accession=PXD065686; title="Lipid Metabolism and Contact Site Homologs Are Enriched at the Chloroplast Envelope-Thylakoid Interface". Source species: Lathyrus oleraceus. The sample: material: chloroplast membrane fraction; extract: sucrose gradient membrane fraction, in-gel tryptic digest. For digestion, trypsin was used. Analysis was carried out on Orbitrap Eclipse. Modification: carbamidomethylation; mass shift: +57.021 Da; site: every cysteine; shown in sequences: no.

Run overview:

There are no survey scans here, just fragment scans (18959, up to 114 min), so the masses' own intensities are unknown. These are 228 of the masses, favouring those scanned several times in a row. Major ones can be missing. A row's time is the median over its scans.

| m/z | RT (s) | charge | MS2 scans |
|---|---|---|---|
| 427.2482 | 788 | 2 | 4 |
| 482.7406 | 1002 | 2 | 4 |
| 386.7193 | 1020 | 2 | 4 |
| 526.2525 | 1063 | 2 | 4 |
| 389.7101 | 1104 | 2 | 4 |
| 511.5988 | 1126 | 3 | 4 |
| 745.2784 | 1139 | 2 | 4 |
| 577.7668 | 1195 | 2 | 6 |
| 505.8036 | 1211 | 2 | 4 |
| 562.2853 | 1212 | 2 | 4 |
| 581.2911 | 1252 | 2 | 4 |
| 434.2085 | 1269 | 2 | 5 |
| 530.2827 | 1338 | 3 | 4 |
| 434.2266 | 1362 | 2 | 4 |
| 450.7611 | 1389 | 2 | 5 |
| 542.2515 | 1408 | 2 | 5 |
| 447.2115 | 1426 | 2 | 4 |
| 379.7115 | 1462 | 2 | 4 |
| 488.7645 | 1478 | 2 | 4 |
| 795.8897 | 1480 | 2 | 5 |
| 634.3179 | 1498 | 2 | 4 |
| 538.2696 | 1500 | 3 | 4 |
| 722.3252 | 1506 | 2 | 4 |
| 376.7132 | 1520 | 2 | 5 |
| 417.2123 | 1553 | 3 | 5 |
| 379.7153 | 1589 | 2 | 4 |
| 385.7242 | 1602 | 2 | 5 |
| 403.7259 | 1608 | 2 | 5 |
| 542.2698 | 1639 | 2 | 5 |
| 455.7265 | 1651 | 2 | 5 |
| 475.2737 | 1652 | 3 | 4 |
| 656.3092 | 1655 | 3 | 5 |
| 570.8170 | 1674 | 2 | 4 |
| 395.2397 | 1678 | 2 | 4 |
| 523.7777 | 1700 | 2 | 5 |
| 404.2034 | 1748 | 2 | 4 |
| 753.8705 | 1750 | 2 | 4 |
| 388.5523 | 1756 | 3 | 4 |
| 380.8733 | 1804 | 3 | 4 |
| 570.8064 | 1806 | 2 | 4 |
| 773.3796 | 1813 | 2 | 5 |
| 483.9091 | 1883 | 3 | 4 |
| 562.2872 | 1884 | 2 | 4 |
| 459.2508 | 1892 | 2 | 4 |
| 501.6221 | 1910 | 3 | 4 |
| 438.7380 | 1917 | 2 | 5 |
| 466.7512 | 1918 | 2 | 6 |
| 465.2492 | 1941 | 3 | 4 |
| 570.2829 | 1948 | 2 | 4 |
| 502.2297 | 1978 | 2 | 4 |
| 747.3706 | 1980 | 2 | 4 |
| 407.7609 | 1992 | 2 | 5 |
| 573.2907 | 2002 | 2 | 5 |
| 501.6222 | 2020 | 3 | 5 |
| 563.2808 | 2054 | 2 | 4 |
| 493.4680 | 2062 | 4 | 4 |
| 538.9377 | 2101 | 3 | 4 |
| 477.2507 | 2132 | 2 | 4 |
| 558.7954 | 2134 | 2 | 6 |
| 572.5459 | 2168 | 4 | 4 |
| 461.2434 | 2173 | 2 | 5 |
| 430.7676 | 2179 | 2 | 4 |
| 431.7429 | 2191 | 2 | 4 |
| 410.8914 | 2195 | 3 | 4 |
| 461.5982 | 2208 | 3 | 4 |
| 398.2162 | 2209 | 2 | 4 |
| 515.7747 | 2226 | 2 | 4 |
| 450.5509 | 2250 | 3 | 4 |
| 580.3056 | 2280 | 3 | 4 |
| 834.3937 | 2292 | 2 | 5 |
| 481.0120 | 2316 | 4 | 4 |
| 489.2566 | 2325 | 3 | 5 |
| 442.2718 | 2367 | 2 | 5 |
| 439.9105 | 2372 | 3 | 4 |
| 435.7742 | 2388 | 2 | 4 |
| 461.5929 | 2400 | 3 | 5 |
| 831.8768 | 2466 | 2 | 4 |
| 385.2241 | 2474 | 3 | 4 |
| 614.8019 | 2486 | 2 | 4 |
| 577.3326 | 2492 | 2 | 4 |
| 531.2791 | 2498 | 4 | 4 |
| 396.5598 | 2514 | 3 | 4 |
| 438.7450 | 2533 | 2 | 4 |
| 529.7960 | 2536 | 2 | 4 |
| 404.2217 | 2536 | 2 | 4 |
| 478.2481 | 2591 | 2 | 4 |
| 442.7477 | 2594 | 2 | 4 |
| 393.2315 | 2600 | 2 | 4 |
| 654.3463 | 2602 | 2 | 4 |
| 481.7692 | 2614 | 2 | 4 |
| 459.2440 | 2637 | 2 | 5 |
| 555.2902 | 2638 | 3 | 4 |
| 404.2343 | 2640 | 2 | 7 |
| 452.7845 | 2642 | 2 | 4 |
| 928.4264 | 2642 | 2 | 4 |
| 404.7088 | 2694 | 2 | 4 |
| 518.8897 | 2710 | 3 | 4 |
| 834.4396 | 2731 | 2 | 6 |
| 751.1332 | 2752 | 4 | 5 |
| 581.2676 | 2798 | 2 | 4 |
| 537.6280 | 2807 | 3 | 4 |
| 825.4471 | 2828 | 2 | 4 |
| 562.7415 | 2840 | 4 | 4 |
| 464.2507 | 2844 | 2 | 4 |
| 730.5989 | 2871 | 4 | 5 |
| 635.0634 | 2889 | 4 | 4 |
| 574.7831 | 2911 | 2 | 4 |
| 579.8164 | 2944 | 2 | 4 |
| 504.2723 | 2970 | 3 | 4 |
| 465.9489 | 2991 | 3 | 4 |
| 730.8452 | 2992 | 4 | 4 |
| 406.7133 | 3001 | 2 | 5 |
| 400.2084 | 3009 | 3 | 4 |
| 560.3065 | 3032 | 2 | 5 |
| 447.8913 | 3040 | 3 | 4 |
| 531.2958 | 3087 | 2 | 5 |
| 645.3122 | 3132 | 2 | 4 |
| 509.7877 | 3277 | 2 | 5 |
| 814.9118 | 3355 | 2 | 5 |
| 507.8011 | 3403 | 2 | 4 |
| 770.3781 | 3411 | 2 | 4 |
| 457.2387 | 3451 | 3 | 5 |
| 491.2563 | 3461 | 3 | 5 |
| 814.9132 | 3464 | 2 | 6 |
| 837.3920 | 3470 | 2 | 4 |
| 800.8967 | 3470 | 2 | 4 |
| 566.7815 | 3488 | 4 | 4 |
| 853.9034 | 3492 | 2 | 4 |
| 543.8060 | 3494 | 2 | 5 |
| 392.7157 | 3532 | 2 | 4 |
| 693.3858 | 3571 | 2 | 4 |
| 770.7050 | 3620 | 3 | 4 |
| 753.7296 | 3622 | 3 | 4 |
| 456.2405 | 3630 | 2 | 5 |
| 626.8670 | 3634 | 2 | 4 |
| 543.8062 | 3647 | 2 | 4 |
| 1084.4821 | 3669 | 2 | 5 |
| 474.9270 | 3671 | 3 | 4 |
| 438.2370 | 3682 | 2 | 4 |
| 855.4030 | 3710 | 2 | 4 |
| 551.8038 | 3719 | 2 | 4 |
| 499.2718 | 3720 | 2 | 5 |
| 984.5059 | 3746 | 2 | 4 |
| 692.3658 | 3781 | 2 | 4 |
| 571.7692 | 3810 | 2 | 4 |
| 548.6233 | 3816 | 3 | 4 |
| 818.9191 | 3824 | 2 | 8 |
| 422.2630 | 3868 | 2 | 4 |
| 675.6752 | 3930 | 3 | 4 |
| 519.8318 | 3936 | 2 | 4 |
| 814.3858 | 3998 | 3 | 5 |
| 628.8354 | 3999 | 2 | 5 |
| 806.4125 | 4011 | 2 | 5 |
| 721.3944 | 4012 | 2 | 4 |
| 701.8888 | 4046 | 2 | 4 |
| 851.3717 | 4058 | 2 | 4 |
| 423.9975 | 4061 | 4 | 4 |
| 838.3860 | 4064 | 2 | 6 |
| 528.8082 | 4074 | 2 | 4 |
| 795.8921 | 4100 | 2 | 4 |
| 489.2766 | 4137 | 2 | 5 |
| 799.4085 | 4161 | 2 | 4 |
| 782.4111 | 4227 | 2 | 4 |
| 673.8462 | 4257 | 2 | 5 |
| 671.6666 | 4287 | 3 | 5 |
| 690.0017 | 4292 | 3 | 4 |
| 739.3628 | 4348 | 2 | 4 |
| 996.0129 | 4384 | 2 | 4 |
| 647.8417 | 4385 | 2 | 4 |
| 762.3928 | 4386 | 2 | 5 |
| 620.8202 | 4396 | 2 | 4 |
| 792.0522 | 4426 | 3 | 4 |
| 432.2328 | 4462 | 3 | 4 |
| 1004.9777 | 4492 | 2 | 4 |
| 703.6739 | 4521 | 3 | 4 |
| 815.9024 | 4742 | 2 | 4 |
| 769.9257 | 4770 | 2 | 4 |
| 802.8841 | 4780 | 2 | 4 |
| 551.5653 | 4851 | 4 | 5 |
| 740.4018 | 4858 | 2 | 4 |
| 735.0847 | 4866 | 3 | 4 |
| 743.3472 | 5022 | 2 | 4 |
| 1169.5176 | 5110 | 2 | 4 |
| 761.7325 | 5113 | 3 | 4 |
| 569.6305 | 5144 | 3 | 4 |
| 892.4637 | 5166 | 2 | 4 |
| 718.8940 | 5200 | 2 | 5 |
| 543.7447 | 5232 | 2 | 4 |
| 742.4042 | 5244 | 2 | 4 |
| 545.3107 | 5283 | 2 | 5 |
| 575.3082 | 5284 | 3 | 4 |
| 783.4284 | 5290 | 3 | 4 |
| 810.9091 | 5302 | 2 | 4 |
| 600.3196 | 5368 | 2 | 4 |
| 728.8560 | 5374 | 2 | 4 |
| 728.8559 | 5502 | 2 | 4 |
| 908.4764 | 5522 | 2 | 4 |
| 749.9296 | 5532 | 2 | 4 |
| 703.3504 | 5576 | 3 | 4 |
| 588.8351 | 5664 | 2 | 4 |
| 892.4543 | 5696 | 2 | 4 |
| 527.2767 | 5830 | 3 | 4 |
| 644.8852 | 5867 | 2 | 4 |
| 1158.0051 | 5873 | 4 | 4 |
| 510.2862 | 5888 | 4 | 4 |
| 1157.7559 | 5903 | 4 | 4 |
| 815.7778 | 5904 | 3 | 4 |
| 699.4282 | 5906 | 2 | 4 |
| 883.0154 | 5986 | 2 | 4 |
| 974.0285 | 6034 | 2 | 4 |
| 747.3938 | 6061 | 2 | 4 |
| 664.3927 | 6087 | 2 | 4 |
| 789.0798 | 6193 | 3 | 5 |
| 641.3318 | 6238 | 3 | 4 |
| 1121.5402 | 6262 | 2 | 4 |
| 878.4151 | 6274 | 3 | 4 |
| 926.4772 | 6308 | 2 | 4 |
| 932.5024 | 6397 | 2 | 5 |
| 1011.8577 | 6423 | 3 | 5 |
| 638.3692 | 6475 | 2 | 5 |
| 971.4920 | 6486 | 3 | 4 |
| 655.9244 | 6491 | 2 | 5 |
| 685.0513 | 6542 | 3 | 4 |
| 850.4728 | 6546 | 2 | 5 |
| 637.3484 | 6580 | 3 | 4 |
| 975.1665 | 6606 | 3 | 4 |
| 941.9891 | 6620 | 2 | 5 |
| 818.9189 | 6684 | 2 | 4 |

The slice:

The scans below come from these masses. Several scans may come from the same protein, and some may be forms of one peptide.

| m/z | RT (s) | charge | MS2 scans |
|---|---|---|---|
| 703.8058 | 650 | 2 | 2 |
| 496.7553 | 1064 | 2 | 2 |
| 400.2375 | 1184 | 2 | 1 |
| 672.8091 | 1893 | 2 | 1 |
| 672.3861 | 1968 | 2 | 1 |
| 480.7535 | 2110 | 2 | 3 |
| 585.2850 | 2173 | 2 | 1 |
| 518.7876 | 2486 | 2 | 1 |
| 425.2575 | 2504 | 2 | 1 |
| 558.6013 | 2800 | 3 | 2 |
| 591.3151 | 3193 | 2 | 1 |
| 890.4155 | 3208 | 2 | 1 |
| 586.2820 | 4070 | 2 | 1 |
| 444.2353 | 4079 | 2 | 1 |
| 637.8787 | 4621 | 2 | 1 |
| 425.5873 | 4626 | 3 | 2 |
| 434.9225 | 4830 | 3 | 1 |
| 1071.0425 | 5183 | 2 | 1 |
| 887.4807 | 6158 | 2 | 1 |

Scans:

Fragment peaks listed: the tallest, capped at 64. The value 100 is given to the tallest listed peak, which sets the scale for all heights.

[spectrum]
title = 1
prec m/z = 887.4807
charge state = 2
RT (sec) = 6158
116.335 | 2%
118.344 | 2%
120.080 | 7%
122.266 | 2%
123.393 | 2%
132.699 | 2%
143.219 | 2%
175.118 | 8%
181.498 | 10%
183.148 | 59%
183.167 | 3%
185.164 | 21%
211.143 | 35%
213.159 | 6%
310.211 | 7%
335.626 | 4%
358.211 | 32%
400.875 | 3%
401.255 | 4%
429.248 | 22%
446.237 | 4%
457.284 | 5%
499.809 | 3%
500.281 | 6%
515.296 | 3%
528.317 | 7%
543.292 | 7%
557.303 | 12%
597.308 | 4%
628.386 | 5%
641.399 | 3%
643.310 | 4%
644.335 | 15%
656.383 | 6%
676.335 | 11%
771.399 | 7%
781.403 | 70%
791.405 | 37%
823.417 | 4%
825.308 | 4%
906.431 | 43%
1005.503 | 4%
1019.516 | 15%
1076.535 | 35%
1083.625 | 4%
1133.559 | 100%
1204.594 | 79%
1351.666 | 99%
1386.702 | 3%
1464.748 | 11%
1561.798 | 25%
Peptide call: VIPIFAGGLDFSGPVER
Est. probability: 0.99
Source protein: magnesium chelatase (KIW84_062817, A0A9D4W9D3)
Labelled peaks: y11 (1133.559); y13 (1351.666); y12 (1204.594); y15++ (781.403); IP-CO internal (183.148); y8 (906.431); y7 (791.405); IP internal (211.143); y10 (1076.535); PIF internal (358.211); y15 (1561.798); PIFA internal (429.248); a2 (185.164); y9 (1019.516); y6 (644.335); y5 (557.303); y14 (1464.748); y13++ (676.335); y1 (175.118); b3 (310.211); imm(F) (120.080); PIFAGG internal (543.292); b2 (213.159); y4 (500.281); b6 (641.399)

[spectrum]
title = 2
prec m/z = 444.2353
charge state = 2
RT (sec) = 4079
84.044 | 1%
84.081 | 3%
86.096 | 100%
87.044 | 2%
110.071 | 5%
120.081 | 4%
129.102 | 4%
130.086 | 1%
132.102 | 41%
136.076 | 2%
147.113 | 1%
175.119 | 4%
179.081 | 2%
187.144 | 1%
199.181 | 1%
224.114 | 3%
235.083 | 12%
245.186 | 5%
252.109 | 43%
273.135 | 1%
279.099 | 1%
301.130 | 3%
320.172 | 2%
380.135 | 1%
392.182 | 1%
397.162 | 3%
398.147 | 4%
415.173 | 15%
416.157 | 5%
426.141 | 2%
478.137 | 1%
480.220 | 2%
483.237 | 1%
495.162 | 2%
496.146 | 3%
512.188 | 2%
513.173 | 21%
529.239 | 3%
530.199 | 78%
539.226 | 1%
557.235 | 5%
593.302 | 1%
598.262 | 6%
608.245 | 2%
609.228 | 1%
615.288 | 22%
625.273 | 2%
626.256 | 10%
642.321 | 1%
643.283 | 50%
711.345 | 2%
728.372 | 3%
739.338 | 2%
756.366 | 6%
Peptide call: NHYDLLL
Est. probability: 0.99
Source protein: Ubiquitin thioesterase OTU (KIW84_012741, A0A9D5BIA3)
Labelled peaks: imm(L/I) (86.096); b4 (530.199); b5 (643.283); b2 (252.109); y1 (132.102); a5 (615.288); b4-NH3 (513.173); b3 (415.173); b2-NH3 (235.083); b5-NH3 (626.256); b6 (756.366); y2 (245.186); imm(H) (110.071); HYD internal (416.157); b3-NH3 (398.147); a6 (728.372); HYDL internal (529.239); a2 (224.114); HY internal (301.130); b3-H2O (397.162); imm(Y) (136.076); b4-H2O (512.188); b6-NH3 (739.338); b5-H2O (625.273); YDL internal (392.182); HY-CO internal (273.135); YD internal (279.099)

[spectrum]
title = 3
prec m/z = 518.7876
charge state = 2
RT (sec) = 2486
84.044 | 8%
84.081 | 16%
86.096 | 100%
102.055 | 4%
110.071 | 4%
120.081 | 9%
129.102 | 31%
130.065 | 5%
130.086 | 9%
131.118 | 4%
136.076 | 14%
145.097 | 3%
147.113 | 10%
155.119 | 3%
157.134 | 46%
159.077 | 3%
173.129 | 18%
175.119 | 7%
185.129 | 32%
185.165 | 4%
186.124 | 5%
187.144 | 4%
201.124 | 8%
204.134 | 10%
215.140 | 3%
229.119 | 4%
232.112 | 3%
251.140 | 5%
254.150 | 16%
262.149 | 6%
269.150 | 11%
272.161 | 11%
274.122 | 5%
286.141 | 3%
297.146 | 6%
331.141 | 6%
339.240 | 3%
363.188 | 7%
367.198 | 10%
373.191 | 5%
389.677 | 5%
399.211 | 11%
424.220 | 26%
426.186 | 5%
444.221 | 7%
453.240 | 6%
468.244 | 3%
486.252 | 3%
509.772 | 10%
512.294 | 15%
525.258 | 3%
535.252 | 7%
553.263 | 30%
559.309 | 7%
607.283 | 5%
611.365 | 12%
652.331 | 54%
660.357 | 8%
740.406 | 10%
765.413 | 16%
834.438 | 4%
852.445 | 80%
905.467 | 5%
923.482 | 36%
Peptide call: IASIVEGYGK
Est. probability: 0.99
Source protein: allantoinase (KIW84_015483, A0A9D5H0T8)
Labelled peaks: imm(L/I) (86.096); y8 (852.445); y6 (652.331); a2 (157.134); y9 (923.482); b2 (185.129); y1-H2O (129.102); y5 (553.263); y4 (424.220); SI-CO internal (173.129); imm(K-NH3) (84.081); b3-H2O (254.150); y7 (765.413); imm(Y) (136.076); b3 (272.161); y2 (204.134); y3 (367.198); y1 (147.113); y1-NH3 (130.086); SI internal (201.124); imm(E-H2O) (84.044); y5-H2O (535.252); y9-H2O++ (453.240); y9-H2O (905.467); y2-H2O (186.124); VE internal (229.119); y8-H2O (834.438); imm(E) (102.055); VEG internal (286.141); AS internal (159.077)

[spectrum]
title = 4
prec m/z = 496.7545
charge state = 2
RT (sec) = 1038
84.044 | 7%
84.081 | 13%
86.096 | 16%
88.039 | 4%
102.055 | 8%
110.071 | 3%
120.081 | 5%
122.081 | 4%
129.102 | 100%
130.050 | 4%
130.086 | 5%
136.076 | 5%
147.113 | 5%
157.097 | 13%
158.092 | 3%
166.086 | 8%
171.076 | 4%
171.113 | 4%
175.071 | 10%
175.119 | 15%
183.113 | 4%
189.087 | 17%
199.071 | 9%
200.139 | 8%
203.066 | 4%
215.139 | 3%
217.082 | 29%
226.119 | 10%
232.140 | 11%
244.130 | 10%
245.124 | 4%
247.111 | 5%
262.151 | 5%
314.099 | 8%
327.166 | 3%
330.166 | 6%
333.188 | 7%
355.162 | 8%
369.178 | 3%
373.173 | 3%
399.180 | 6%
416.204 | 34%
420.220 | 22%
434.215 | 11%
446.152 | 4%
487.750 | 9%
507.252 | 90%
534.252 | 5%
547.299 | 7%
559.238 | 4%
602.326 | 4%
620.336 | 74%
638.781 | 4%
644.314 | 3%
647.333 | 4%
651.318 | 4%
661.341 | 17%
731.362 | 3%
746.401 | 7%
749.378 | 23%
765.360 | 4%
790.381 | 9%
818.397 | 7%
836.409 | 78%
Peptide call: GVSELSSASR
Est. probability: 0.99
Source protein: 15-cis-phytoene synthase (KIW84_055405, A0A9D4WVP3)
Labelled peaks: a2 (129.102); y5 (507.252); y8 (836.409); y6 (620.336); SE internal (217.082); y7 (749.378); y4 (420.220); SE-CO internal (189.087); imm(L/I) (86.096); y1 (175.119); b2 (157.097); SS internal (175.071); b3 (244.130); b3-H2O (226.119); precursor-H2O++ (487.750); SE-H2O internal (199.071); b4-H2O (355.162); imm(E) (102.055); b9 (818.397); imm(E-H2O) (84.044); y3 (333.188); SEL internal (330.166); y2 (262.151); y6-H2O (602.326); y2-NH3 (245.124); b4 (373.173); b8 (731.362); y1-NH3 (158.092)

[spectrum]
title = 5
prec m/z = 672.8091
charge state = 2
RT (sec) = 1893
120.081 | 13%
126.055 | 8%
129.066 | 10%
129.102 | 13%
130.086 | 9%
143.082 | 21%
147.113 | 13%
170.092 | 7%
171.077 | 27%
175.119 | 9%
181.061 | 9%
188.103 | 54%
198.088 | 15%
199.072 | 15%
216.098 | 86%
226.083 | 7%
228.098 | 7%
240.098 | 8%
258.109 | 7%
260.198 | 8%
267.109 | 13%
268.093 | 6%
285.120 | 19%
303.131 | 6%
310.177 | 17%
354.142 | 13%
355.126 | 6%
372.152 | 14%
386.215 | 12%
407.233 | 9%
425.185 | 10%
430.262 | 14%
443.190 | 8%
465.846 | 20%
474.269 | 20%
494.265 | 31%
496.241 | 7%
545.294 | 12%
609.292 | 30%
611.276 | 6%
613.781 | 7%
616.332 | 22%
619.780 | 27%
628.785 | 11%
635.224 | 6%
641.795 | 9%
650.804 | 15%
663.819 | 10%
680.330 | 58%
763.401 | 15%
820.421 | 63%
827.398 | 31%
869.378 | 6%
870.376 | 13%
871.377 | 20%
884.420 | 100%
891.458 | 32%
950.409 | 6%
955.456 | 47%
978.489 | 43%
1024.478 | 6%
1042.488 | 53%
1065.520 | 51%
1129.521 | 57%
Peptide call: NTSSAGFADSM[Oxidation]LK
Est. probability: 0.99
Source protein: magnesium chelatase (KIW84_062817, A0A9D4W9D3)
Labelled peaks: y8 (884.420); b2 (216.098); y8-CH4SO (820.421); y6 (680.330); y11 (1129.521); a2 (188.103); y10 (1042.488); y11-CH4SO (1065.520); y9 (955.456); y10-CH4SO (978.489); y9-CH4SO (891.458); y4 (494.265); y7 (827.398); y5 (609.292); y6-CH4SO (616.332); b3-H2O (285.120); b2-NH3 (199.072); b2-H2O (198.088); y7-CH4SO (763.401); b4-H2O (372.152); y1 (147.113); y1-H2O (129.102); imm(F) (120.081); y5-CH4SO (545.294); AG internal (129.066); y3 (407.233); y1-NH3 (130.086); b5-H2O (443.190); y2 (260.198); y10-H2O (1024.478); b3 (303.131)

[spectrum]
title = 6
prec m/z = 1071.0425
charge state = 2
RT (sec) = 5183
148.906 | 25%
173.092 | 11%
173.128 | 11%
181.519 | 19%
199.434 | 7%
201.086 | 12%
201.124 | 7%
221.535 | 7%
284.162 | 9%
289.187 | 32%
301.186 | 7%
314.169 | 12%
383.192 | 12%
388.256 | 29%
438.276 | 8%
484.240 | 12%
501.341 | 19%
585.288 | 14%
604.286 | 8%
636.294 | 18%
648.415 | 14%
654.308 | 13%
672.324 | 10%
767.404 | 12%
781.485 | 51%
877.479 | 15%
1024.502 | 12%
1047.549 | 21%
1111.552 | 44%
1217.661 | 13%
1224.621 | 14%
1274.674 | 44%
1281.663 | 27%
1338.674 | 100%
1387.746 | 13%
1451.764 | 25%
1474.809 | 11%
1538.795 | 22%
Peptide call: AELSTTSIGGLSM[Oxidation]NDFIVAAK
Est. probability: 0.99
Source protein: 4a-hydroxytetrahydrobiopterin dehydratase (KIW84_061359, A0A9D4W4U8)
Labelled peaks: y13 (1338.674); y10 (1111.552); y13-CH4SO (1274.674); y3 (289.187); y4 (388.256); y12 (1281.663); y14 (1451.764); y15 (1538.795); y10-CH4SO (1047.549); y5 (501.341); y8 (877.479); b6-H2O (585.288); y6 (648.415); y11 (1224.621); y12-CH4SO (1217.661); y9 (1024.502); b4-H2O (383.192); b2 (201.086); b3 (314.169); b5-H2O (484.240); a2 (173.092); b7-H2O (672.324); y2-NH3 (201.124)

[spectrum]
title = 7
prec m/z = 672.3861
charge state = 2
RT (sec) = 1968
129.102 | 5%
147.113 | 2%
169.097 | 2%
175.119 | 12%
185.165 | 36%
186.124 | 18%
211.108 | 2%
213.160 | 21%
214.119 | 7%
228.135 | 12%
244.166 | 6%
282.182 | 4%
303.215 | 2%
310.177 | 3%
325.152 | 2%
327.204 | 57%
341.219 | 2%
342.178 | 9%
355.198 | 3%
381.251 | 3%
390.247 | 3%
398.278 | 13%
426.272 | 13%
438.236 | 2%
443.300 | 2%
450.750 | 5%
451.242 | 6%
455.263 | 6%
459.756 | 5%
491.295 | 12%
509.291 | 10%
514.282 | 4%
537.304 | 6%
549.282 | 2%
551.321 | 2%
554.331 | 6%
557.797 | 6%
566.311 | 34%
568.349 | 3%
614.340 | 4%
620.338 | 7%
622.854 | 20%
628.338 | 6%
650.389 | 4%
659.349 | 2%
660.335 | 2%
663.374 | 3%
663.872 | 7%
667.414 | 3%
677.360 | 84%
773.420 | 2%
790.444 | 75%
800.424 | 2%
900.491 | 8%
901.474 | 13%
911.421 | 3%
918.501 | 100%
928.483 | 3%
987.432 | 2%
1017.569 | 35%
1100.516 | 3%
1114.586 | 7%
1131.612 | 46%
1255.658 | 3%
Peptide call: VLNVQLGETSKR
Est. probability: 0.99
Source protein: Protein RETICULATA-RELATED 1, chloroplastic (KIW84_056920, A0A9D5ALS9)
Labelled peaks: y8 (918.501); y6 (677.360); y7 (790.444); b3 (327.204); y10 (1131.612); a2 (185.165); y9 (1017.569); y10++ (566.311); b2 (213.160); y11++ (622.854); NV-CO internal (186.124); y8-NH3 (901.474); b4 (426.272); a4 (398.278); LN internal (228.135); y4 (491.295); y1 (175.119); y9++ (509.291); NVQ internal (342.178); y8-H2O (900.491); NV internal (214.119); y10-NH3 (1114.586); y5 (620.338); precursor-NH3++ (663.872); LNVQ internal (455.263); y8-NH3++ (451.242); b5 (554.331); y10-NH3++ (557.797); b5-NH3 (537.304); y8++ (459.756); y8-H2O++ (450.750); y11-NH3++ (614.340); b6-NH3 (650.389); y3 (390.247); b6 (667.414); b3-NH3 (310.177); VQL internal (341.219); y7-NH3 (773.420); y6-NH3 (660.335); y2 (303.215); y6-H2O (659.349)

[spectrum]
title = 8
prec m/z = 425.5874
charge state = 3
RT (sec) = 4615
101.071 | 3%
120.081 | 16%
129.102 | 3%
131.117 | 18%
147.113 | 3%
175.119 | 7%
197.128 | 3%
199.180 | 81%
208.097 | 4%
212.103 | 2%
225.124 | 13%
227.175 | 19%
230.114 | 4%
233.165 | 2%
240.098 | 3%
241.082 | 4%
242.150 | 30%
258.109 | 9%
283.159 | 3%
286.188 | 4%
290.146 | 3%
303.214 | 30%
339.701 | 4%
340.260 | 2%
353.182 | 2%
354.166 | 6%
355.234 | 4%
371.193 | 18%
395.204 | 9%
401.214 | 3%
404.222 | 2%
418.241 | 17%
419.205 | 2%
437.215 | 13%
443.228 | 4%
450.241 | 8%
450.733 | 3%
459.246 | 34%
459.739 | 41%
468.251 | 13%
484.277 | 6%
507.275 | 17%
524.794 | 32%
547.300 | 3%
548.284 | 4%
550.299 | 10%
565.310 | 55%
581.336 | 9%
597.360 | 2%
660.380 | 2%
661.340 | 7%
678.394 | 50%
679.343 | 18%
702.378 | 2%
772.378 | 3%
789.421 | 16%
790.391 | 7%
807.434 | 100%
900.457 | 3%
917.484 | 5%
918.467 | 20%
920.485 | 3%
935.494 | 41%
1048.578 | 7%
Peptide call: IILQELFDRK
Est. probability: 0.99
Source protein: Protein RETICULATA-RELATED 1, chloroplastic (KIW84_056920, A0A9D5ALS9)
Labelled peaks: y6 (807.434); a2 (199.180); y4 (565.310); y5 (678.394); y7-NH3++ (459.739); y7 (935.494); y7-H2O++ (459.246); y8++ (524.794); LQ internal (242.150); y2 (303.214); y7-NH3 (918.467); b2 (227.175); LQE internal (371.193); y3 (418.241); imm(F) (120.081); y6-H2O (789.421); y7++ (468.251); QE internal (258.109); y9++ (581.336); y8 (1048.578); ILQE internal (484.277); y7-H2O (917.484); y5++ (339.701); QE-CO internal (230.114); y2-NH3 (286.188); ILQ internal (355.234); y4-NH3 (548.284); QE-H2O internal (240.098); y1-H2O (129.102); imm(Q) (101.071); y4-H2O (547.300); y4++ (283.159); y3-NH3 (401.214); y1 (147.113); FDR internal (419.205); b5 (597.360); b3 (340.260); y6++ (404.222); y5-H2O (660.380); LQE-H2O internal (353.182)

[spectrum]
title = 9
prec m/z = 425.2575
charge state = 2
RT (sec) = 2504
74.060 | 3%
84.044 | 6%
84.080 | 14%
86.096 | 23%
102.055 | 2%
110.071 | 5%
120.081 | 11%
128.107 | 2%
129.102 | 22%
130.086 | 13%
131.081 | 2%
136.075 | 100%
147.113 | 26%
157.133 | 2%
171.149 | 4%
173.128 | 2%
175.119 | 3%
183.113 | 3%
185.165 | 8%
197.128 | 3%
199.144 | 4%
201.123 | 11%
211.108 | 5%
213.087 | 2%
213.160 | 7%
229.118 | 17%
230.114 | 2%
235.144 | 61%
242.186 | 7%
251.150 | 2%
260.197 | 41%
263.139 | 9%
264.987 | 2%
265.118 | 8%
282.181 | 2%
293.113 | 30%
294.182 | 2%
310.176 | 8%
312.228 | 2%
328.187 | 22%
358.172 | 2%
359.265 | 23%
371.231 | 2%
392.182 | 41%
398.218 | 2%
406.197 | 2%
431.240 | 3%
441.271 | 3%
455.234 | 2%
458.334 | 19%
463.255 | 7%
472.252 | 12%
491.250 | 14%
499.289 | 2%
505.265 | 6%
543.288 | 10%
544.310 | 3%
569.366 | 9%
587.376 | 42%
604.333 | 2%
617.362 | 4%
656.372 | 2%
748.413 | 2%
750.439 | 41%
Peptide call: VYEVVLK
Est. probability: 0.99
Source protein: 15-cis-phytoene synthase (KIW84_055405, A0A9D4WVP3)
Labelled peaks: imm(Y) (136.075); a2 (235.144); y5 (587.376); y2 (260.197); b3 (392.182); y6 (750.439); YE internal (293.113); y1 (147.113); y3 (359.265); imm(L/I) (86.096); y1-H2O (129.102); EVV internal (328.187); y4 (458.334); EV internal (229.118); b4 (491.250); imm(K-NH3) (84.080); y1-NH3 (130.086); EV-CO internal (201.123); b2 (263.139); y5-H2O (569.366); EVV-H2O internal (310.176); VL-CO internal (185.165); YE-CO internal (265.118); VL internal (213.160); y2-H2O (242.186); a4 (463.255); imm(E-H2O) (84.044); EV-H2O internal (211.108); VV internal (199.144); VV-CO internal (171.149); EVVL internal (441.271); VVL internal (312.228); imm(E) (102.055)
Probably mixed in: SRIDALTQQIK, 3+, precursor 424.91. Ions: b4 (472.252); b5 (543.288); y5 (617.362); b6 (656.372)

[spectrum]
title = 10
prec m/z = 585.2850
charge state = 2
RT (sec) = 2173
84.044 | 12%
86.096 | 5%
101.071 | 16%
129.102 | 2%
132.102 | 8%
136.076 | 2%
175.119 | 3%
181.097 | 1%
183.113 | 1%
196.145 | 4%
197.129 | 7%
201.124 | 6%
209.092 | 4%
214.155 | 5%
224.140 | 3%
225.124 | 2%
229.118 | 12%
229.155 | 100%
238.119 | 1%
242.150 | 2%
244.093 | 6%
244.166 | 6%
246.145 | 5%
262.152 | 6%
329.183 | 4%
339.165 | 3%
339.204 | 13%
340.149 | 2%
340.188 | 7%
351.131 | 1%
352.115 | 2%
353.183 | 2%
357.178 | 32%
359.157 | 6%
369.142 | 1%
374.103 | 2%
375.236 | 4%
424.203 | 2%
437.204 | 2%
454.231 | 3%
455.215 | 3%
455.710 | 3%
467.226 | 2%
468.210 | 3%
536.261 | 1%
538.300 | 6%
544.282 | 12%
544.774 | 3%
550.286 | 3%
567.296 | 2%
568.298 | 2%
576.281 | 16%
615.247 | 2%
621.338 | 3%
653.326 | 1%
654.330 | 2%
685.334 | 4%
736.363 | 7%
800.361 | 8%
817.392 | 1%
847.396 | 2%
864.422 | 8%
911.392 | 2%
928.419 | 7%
Peptide call: QLQDM[Oxidation]YLSR
Est. probability: 0.99
Source protein: magnesium chelatase (KIW84_062817, A0A9D4W9D3)
Labelled peaks: LQD internal (357.178); precursor-H2O++ (576.281); a1 (101.071); imm(Q-NH3) (84.044); y7-CH4SO (864.422); y6 (800.361); y7 (928.419); y6-CH4SO (736.363); y2 (262.152); y4 (538.300); imm(L/I) (86.096); a2 (214.155); y3 (375.236); y5 (685.334); y5-CH4SO (621.338); y7-H2O++ (455.710); y1 (175.119); b4-NH3 (468.210); b2-H2O (224.140); b3-NH3 (353.183); imm(Y) (136.076); y7-NH3 (911.392); b5-NH3 (615.247); b2-NH3 (225.124); b2 (242.150); b4-H2O (467.226)

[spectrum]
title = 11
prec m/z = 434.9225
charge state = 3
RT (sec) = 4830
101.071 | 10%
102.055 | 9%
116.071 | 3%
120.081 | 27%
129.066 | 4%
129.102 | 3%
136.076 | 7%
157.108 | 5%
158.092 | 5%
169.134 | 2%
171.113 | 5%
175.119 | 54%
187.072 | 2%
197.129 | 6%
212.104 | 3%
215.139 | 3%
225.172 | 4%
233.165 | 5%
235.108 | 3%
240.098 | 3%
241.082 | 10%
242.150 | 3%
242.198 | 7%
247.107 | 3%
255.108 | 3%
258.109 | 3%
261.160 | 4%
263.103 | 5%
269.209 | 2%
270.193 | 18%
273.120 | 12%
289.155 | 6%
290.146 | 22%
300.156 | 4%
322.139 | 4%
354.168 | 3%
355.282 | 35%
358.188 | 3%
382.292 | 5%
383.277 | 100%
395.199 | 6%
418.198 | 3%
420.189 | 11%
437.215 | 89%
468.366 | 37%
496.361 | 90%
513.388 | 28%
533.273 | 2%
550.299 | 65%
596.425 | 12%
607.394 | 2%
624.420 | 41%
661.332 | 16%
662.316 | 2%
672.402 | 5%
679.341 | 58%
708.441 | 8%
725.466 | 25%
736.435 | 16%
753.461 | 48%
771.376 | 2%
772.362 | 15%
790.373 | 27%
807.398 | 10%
Peptide call: RIILQELFDR
Est. probability: 0.99
Source protein: Protein RETICULATA-RELATED 1, chloroplastic (KIW84_056920, A0A9D5ALS9)
Labelled peaks: b3 (383.277); b4 (496.361); y3 (437.215); y4 (550.299); y5 (679.341); y1 (175.119); b6 (753.461); b5 (624.420); a4 (468.366); a3 (355.282); imm(F) (120.081); y6-NH3 (790.373); a6 (725.466); y2 (290.146); b2 (270.193); y5-H2O (661.332); b6-NH3 (736.435); a5 (596.425); y2-NH3 (273.120); y3-NH3 (420.189); imm(Q) (101.071); y6 (807.398); imm(E) (102.055); a2 (242.198); y6-H2O++ (395.199); y1-NH3 (158.092); FD internal (263.103); y1-H2O (157.108); LF-CO internal (233.165); LF internal (261.160); LQ internal (242.150); FD-CO internal (235.108); QE internal (258.109); QE-H2O internal (240.098); y4-NH3 (533.273); b5-NH3 (607.394); y5-NH3 (662.316)

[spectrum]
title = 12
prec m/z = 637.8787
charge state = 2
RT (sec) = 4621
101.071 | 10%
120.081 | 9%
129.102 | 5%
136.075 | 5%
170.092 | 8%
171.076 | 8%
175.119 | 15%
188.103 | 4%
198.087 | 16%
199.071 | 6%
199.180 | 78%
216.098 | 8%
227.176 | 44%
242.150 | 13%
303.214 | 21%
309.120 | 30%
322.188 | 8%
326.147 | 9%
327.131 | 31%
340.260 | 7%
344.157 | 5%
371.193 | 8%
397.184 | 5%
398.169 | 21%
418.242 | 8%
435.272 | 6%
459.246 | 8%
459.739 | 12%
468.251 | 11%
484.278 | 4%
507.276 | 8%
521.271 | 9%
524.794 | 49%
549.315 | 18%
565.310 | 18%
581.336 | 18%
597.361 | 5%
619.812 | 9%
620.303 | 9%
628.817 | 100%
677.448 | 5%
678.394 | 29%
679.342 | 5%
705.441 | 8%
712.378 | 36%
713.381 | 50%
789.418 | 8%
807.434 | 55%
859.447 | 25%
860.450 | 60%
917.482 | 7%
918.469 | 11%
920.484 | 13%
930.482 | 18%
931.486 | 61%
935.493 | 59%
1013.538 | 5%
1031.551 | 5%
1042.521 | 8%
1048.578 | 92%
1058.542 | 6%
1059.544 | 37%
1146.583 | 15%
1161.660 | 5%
The same neutral mass as scan 8, at another charge and at about the same time. Recurring here: that scan's y4, y5, y6, y7, y7++, y8, y8++ and y9++.
Peptide call: IILQELFDRK
Est. probability: 0.99
Source protein: Protein RETICULATA-RELATED 1, chloroplastic (KIW84_056920, A0A9D5ALS9)
Labelled peaks: y8 (1048.578); a2 (199.180); y7 (935.493); y6 (807.434); y8++ (524.794); b2 (227.176); y5 (678.394); y2 (303.214); y4 (565.310); y9++ (581.336); LQ internal (242.150); y7-NH3++ (459.739); y7-NH3 (918.469); y7++ (468.251); imm(Q) (101.071); imm(F) (120.081); y3 (418.242); LQE internal (371.193); y7-H2O++ (459.246); y7-H2O (917.482); b3 (340.260); y9 (1161.660); y8-NH3 (1031.551); b5 (597.361); y1-H2O (129.102); ILQE internal (484.278)
Probably mixed in: QSQAFYNLFR, 2+, precursor 637.32. Ions: y1 (175.119); b2 (216.098); y2 (322.188); b3 (344.157); y3 (435.272); y4 (549.315); y5 (712.378); y6 (859.447); y7 (930.482); y8 (1058.542)

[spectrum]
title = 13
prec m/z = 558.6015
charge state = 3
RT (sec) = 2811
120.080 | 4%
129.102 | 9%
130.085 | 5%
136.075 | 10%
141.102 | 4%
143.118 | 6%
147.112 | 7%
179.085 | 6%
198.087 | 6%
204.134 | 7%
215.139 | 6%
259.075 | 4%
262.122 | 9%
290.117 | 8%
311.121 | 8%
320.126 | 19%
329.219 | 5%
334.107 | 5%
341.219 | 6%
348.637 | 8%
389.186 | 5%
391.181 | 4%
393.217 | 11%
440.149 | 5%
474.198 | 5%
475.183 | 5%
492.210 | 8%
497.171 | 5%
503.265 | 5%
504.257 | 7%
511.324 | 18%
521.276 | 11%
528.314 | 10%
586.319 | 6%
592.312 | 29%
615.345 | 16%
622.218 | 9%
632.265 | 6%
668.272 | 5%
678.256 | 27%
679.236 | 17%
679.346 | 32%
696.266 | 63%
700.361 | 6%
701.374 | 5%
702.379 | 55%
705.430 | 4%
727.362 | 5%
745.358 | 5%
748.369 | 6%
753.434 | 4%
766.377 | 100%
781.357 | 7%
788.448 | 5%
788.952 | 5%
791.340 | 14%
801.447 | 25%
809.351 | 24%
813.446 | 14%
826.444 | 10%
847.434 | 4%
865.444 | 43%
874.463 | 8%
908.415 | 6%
Peptide call: QAYEM[Oxidation]GLVSSAQM[Oxidation]VK
Est. probability: 0.99
Source protein: Protein RETICULATA-RELATED 1, chloroplastic (KIW84_056920, A0A9D5ALS9)
Labelled peaks: y7 (766.377); b6 (696.266); y7-CH4SO (702.379); y8 (865.444); y6 (679.346); y5 (592.312); b6-H2O (678.256); y8-CH4SO (801.447); b7 (809.351); b6-NH3 (679.236); y6-CH4SO (615.345); b7-H2O (791.340); y4 (521.276); y3 (393.217); y5-CH4SO (528.314); imm(Y) (136.075); y1-H2O (129.102); b5-NH3 (622.218); b4 (492.210); y1 (147.112); a7 (781.357); b6-CH4SO (632.265); b8 (908.415); y7-H2O (748.369); YEM[Oxidation]G internal (497.171); YEM[Oxidation] internal (440.149); b4-NH3 (475.183); y4-H2O (503.265); EM[Oxidation]G internal (334.107); y1-NH3 (130.085); a6 (668.272); y3-CH4SO (329.219); b4-H2O (474.198); y8-H2O (847.434)

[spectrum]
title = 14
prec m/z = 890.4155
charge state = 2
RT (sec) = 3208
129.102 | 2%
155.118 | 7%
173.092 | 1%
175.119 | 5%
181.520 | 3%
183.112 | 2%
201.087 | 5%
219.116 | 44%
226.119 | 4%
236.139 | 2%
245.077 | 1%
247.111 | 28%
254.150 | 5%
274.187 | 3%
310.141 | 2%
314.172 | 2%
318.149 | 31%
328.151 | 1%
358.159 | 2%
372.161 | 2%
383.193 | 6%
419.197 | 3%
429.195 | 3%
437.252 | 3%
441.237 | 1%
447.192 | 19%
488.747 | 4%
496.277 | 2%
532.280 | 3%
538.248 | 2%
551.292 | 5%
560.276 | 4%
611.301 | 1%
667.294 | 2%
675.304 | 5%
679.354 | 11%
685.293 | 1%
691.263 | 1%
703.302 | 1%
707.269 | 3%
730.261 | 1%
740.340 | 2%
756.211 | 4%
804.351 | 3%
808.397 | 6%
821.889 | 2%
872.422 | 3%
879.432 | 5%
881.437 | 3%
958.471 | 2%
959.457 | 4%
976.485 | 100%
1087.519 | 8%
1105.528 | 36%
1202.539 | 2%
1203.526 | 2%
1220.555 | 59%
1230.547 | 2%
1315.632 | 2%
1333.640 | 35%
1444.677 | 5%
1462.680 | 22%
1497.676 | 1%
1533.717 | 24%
Peptide call: M[Oxidation]VAELDEPAEQNYVR
Est. probability: 0.99
Source protein: magnesium chelatase (KIW84_062817, A0A9D4W9D3)
Labelled peaks: y8 (976.485); y10 (1220.555); a2 (219.116); y9 (1105.528); y11 (1333.640); b3 (318.149); b2 (247.111); y13 (1533.717); y12 (1462.680); b4 (447.192); y5 (679.354); y9-H2O (1087.519); y6 (808.397); b4-CH4SO (383.193); y4 (551.292); y7 (879.432); b6 (675.304); y1 (175.119); b3-CH4SO (254.150); y12-H2O (1444.677); AE internal (201.087); y8-NH3 (959.457); y8++ (488.747); b5 (560.276); AELD internal (429.195); a5 (532.280); y3 (437.252); y2 (274.187); b7 (804.351); a4 (419.197); y11-H2O (1315.632); b2-CH4SO (183.112); y10-H2O (1202.539); AEL internal (314.172); ELD internal (358.159); y10-NH3 (1203.526); b5-CH4SO (496.277); y8-H2O (958.471); PAEQNY internal (703.302); AE-CO internal (173.092); b6-CH4SO (611.301); DE internal (245.077)

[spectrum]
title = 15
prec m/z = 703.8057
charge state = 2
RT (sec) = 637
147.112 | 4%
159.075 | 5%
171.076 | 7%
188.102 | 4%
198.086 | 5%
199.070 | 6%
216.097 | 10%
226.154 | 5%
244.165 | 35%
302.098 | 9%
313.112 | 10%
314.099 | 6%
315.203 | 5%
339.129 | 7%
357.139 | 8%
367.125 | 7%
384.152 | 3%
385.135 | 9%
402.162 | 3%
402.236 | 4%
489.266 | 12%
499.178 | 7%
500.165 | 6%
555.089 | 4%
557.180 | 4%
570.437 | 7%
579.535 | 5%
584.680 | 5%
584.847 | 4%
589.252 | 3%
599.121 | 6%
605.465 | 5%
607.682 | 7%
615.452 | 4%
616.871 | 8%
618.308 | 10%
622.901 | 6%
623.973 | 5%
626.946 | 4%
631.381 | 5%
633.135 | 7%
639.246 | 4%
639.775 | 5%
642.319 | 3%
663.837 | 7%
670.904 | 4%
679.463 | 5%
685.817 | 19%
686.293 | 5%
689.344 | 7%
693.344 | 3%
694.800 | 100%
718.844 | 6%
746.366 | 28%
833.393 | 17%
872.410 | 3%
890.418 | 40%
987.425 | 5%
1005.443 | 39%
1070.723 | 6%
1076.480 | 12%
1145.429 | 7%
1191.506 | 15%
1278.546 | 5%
Peptide call: QSN[Deamidated]ADGSGAESSAPK
Est. probability: 0.99
Source protein: Protein RETICULATA-RELATED 1, chloroplastic (KIW84_056920, A0A9D5ALS9)
Labelled peaks: precursor-H2O++ (694.800); y10 (890.418); y11 (1005.443); y2 (244.165); y8 (746.366); y9 (833.393); y13 (1191.506); y12 (1076.480); y5 (489.266); b2 (216.097); y6 (618.308); b3-H2O (313.112); N[Deamidated]AD internal (302.098); b4-NH3 (385.135); y7 (689.344); b5-H2O (499.178); b13-H2O (1145.429); b5-NH3 (500.165); b2-NH3 (199.070); b3-NH3 (314.099); y14 (1278.546); b2-H2O (198.086); y2-H2O (226.154); SA internal (159.075); y11-H2O (987.425); y14++ (639.775); y3 (315.203); b6-NH3 (557.180); y4 (402.236); y1 (147.112); a2 (188.102); b4-H2O (384.152); y10-H2O (872.410); b4 (402.162)

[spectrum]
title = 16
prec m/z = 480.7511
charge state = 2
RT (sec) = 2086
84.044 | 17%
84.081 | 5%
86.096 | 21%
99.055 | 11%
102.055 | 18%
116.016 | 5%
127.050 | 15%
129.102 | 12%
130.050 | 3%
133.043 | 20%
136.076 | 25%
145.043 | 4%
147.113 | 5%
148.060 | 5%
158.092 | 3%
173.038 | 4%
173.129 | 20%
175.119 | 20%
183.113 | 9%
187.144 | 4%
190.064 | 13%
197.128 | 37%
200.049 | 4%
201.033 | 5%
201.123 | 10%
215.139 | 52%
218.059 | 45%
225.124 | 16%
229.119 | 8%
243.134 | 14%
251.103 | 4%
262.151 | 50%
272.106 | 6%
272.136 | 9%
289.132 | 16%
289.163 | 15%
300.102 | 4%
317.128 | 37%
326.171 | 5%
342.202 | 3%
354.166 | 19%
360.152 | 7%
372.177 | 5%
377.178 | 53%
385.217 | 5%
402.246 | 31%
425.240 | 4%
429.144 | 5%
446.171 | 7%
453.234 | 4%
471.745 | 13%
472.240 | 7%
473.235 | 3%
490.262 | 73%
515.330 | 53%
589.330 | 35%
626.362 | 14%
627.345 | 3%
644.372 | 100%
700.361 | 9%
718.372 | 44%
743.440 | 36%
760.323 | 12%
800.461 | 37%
Peptide call: CGVELINR
Est. probability: 0.99
Source protein: 4a-hydroxytetrahydrobiopterin dehydratase (KIW84_061359, A0A9D4W4U8)
Labelled peaks: y5 (644.372); y4 (515.330); EL-CO internal (215.139); b2 (218.059); b3 (317.128); y7 (800.461); y6 (743.440); y3 (402.246); imm(L/I) (86.096); y1 (175.119); a1 (133.043); imm(E) (102.055); imm(E-H2O) (84.044); a3 (289.132); EL-H2O internal (225.124); y2 (289.163); EL internal (243.134); y5-H2O (626.362); a2 (190.064); precursor-H2O++ (471.745); VE-CO internal (201.123); y2-NH3 (272.136); VE internal (229.119); b4 (446.171); precursor-NH3++ (472.240); y3-NH3 (385.217); b2-H2O (200.049); VEL internal (342.202); y1-NH3 (158.092); y5-NH3 (627.345)

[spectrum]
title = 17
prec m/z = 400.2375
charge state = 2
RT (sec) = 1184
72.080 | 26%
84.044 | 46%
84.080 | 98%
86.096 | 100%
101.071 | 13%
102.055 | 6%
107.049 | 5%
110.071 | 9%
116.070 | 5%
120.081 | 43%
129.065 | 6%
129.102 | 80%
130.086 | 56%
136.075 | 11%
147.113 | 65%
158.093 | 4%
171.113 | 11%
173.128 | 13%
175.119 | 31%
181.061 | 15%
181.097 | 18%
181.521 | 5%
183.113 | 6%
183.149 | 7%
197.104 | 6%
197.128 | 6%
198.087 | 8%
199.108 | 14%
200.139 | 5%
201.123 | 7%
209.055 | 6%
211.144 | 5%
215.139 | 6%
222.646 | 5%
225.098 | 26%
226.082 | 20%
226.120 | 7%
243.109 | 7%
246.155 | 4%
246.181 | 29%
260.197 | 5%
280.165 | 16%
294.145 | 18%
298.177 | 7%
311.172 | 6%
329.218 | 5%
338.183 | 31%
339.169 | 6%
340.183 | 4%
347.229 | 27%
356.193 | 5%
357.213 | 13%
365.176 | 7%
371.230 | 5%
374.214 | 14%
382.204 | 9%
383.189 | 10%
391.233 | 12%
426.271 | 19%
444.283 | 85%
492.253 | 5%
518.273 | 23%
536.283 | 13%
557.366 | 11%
Peptide call: QNLPTVK
Est. probability: 0.99
Source protein: magnesium chelatase (KIW84_062817, A0A9D4W9D3)
Labelled peaks: imm(L/I) (86.096); imm(K-NH3) (84.080); y4 (444.283); y1-H2O (129.102); y1 (147.113); y1-NH3 (130.086); imm(Q-NH3) (84.044); b3-H2O (338.183); y2 (246.181); y3 (347.229); b2-H2O (225.098); imm(V) (72.080); b2-NH3 (226.082); y4-H2O (426.271); PT-H2O internal (181.097); PTV-H2O internal (280.165); PT internal (199.108); a1 (101.071); b5-H2O (536.283); TV-CO internal (173.128); precursor-H2O++ (391.233); y5 (557.366); PT-CO internal (171.113); LP-CO internal (183.149); PTV internal (298.177); b2 (243.109); TV internal (201.123); TV-H2O internal (183.113); b3-NH3 (339.169); y4++ (222.646); y3-H2O (329.218); LP internal (211.144); b3 (356.193)

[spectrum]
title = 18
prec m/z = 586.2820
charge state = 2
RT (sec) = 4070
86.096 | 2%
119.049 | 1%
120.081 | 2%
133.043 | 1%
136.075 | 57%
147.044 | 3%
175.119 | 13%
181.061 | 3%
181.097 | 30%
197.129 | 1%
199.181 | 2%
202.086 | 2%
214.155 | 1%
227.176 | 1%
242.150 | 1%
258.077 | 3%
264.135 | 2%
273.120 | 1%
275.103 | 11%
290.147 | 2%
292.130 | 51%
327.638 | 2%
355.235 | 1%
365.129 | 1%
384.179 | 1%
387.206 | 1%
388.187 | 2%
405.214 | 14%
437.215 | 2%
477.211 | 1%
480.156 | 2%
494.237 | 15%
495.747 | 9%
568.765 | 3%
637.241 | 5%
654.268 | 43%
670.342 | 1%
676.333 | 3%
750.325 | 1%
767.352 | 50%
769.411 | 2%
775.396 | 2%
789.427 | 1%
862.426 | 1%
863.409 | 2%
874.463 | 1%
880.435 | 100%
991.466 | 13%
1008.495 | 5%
Peptide call: YQLLCGFDR
Est. probability: 0.99
Source protein: Protein RETICULATA-RELATED 1, chloroplastic (KIW84_056920, A0A9D5ALS9)
Labelled peaks: y7 (880.435); imm(Y) (136.075); b2 (292.130); y6 (767.352); y5 (654.268); y4 (494.237); b3 (405.214); y8-NH3 (991.466); y1 (175.119); b2-NH3 (275.103); y8-H2O++ (495.747); y8 (1008.495); y5-NH3 (637.241); imm(L/I) (86.096); LL-CO internal (199.181); y7-NH3 (863.409); a2 (264.135); y2 (290.147); b3-NH3 (388.187); y3 (437.215); y5++ (327.638); imm(F) (120.081); CGFD internal (480.156); y4-NH3 (477.211); QLL internal (355.235); QL-CO internal (214.155); y2-NH3 (273.120); b3-H2O (387.206); y6-NH3 (750.325); QL internal (242.150); y6++ (384.179); CGF internal (365.129); imm(C(cam)) (133.043); LL internal (227.176); y7-H2O (862.426)
Probably mixed in: KDSPLEVIVVNDSGGVK, 3+, precursor 585.99. Ions: b6 (670.342); y7 (676.333); b7 (769.411); y8 (775.396); y9 (874.463)

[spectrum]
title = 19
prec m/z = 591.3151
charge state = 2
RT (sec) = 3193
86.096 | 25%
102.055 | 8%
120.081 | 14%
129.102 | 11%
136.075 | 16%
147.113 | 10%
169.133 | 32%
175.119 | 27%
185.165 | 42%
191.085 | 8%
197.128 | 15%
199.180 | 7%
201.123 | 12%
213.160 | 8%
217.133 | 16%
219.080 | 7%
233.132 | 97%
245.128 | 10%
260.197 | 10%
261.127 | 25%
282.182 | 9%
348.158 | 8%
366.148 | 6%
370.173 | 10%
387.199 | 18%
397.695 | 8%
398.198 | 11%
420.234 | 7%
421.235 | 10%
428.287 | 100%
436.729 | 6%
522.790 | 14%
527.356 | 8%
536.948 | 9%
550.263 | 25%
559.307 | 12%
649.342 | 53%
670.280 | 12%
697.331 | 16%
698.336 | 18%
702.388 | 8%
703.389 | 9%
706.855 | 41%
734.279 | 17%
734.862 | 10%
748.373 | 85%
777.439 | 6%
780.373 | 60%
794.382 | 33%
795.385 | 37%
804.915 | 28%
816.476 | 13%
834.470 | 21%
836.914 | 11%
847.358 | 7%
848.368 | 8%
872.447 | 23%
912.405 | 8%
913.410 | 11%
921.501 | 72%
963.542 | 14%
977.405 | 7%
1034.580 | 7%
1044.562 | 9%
Peptide call: M[Oxidation]ISGSYVPALK
Est. probability: 0.99
Source protein: magnesium chelatase (KIW84_062817, A0A9D4W9D3)
Labelled peaks: y4 (428.287); a2 (233.132); y9 (921.501); imm(L/I) (86.096); b2 (261.127); y8 (834.470); imm(Y) (136.075); b2-CH4SO (197.128); y1-H2O (129.102); y1 (147.113); y2 (260.197); PAL internal (282.182); b3 (348.158); y5 (527.356); y10 (1034.580)
Probably mixed in: GERM[Oxidation]EDLEPFYPDR, 3+, precursor 590.60. Ions: y1 (175.119); y3 (387.199); y4 (550.263); y5 (697.331); b6 (734.279); y6 (794.382); b7 (847.358)

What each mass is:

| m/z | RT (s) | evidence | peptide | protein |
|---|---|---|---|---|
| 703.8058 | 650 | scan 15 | QSN[Deamidated]ADGSGAESSAPK | Protein RETICULATA-RELATED 1, chloroplastic (A0A9D5ALS9) |
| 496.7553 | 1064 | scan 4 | GVSELSSASR | 15-cis-phytoene synthase (A0A9D4WVP3) |
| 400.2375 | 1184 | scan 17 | QNLPTVK | magnesium chelatase (A0A9D4W9D3) |
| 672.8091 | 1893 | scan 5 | NTSSAGFADSM[Oxidation]LK | magnesium chelatase (A0A9D4W9D3) |
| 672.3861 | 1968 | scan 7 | VLNVQLGETSKR | Protein RETICULATA-RELATED 1, chloroplastic (A0A9D5ALS9) |
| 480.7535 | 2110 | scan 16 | CGVELINR | 4a-hydroxytetrahydrobiopterin dehydratase (A0A9D4W4U8) |
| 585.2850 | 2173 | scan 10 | QLQDM[Oxidation]YLSR | magnesium chelatase (A0A9D4W9D3) |
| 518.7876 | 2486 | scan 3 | IASIVEGYGK | allantoinase (A0A9D5H0T8) |
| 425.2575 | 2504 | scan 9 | VYEVVLK | 15-cis-phytoene synthase (A0A9D4WVP3) |
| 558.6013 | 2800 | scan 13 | QAYEM[Oxidation]GLVSSAQM[Oxidation]VK | Protein RETICULATA-RELATED 1, chloroplastic (A0A9D5ALS9) |
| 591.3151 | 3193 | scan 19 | M[Oxidation]ISGSYVPALK | magnesium chelatase (A0A9D4W9D3) |
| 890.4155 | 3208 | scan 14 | M[Oxidation]VAELDEPAEQNYVR | magnesium chelatase (A0A9D4W9D3) |
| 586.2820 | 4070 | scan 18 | YQLLCGFDR | Protein RETICULATA-RELATED 1, chloroplastic (A0A9D5ALS9) |
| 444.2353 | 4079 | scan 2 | NHYDLLL | Ubiquitin thioesterase OTU (A0A9D5BIA3) |
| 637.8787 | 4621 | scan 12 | IILQELFDRK | Protein RETICULATA-RELATED 1, chloroplastic (A0A9D5ALS9) |
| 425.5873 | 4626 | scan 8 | IILQELFDRK | Protein RETICULATA-RELATED 1, chloroplastic (A0A9D5ALS9) |
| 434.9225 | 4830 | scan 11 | RIILQELFDR | Protein RETICULATA-RELATED 1, chloroplastic (A0A9D5ALS9) |
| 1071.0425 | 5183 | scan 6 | AELSTTSIGGLSM[Oxidation]NDFIVAAK | 4a-hydroxytetrahydrobiopterin dehydratase (A0A9D4W4U8) |
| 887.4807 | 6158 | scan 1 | VIPIFAGGLDFSGPVER | magnesium chelatase (A0A9D4W9D3) |

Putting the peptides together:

- Scans 1, 5, 10, 14, 17 and 19: 6 peptides of magnesium chelatase (KIW84_062817, A0A9D4W9D3). These scans cover residues 75-81, 206-218, 262-272, 357-373, 1109-1123 and 1170-1178 of its 1383 residues.
- Scans 4 and 9: 2 peptides of 15-cis-phytoene synthase (KIW84_055405, A0A9D4WVP3). These scans cover residues 133-139 and 400-409 of its 469 residues.
- Scans 6 and 16: 2 peptides of 4a-hydroxytetrahydrobiopterin dehydratase (KIW84_061359, A0A9D4W4U8). These scans cover residues 190-197 and 221-241 of its 258 residues.
- Scans 7, 8, 11, 12, 13, 15 and 18: 6 peptides of Protein RETICULATA-RELATED 1, chloroplastic (KIW84_056920, A0A9D5ALS9). These scans cover residues 166-176, 198-212, 403-411, 432-443 and 496-510 of its 526 residues.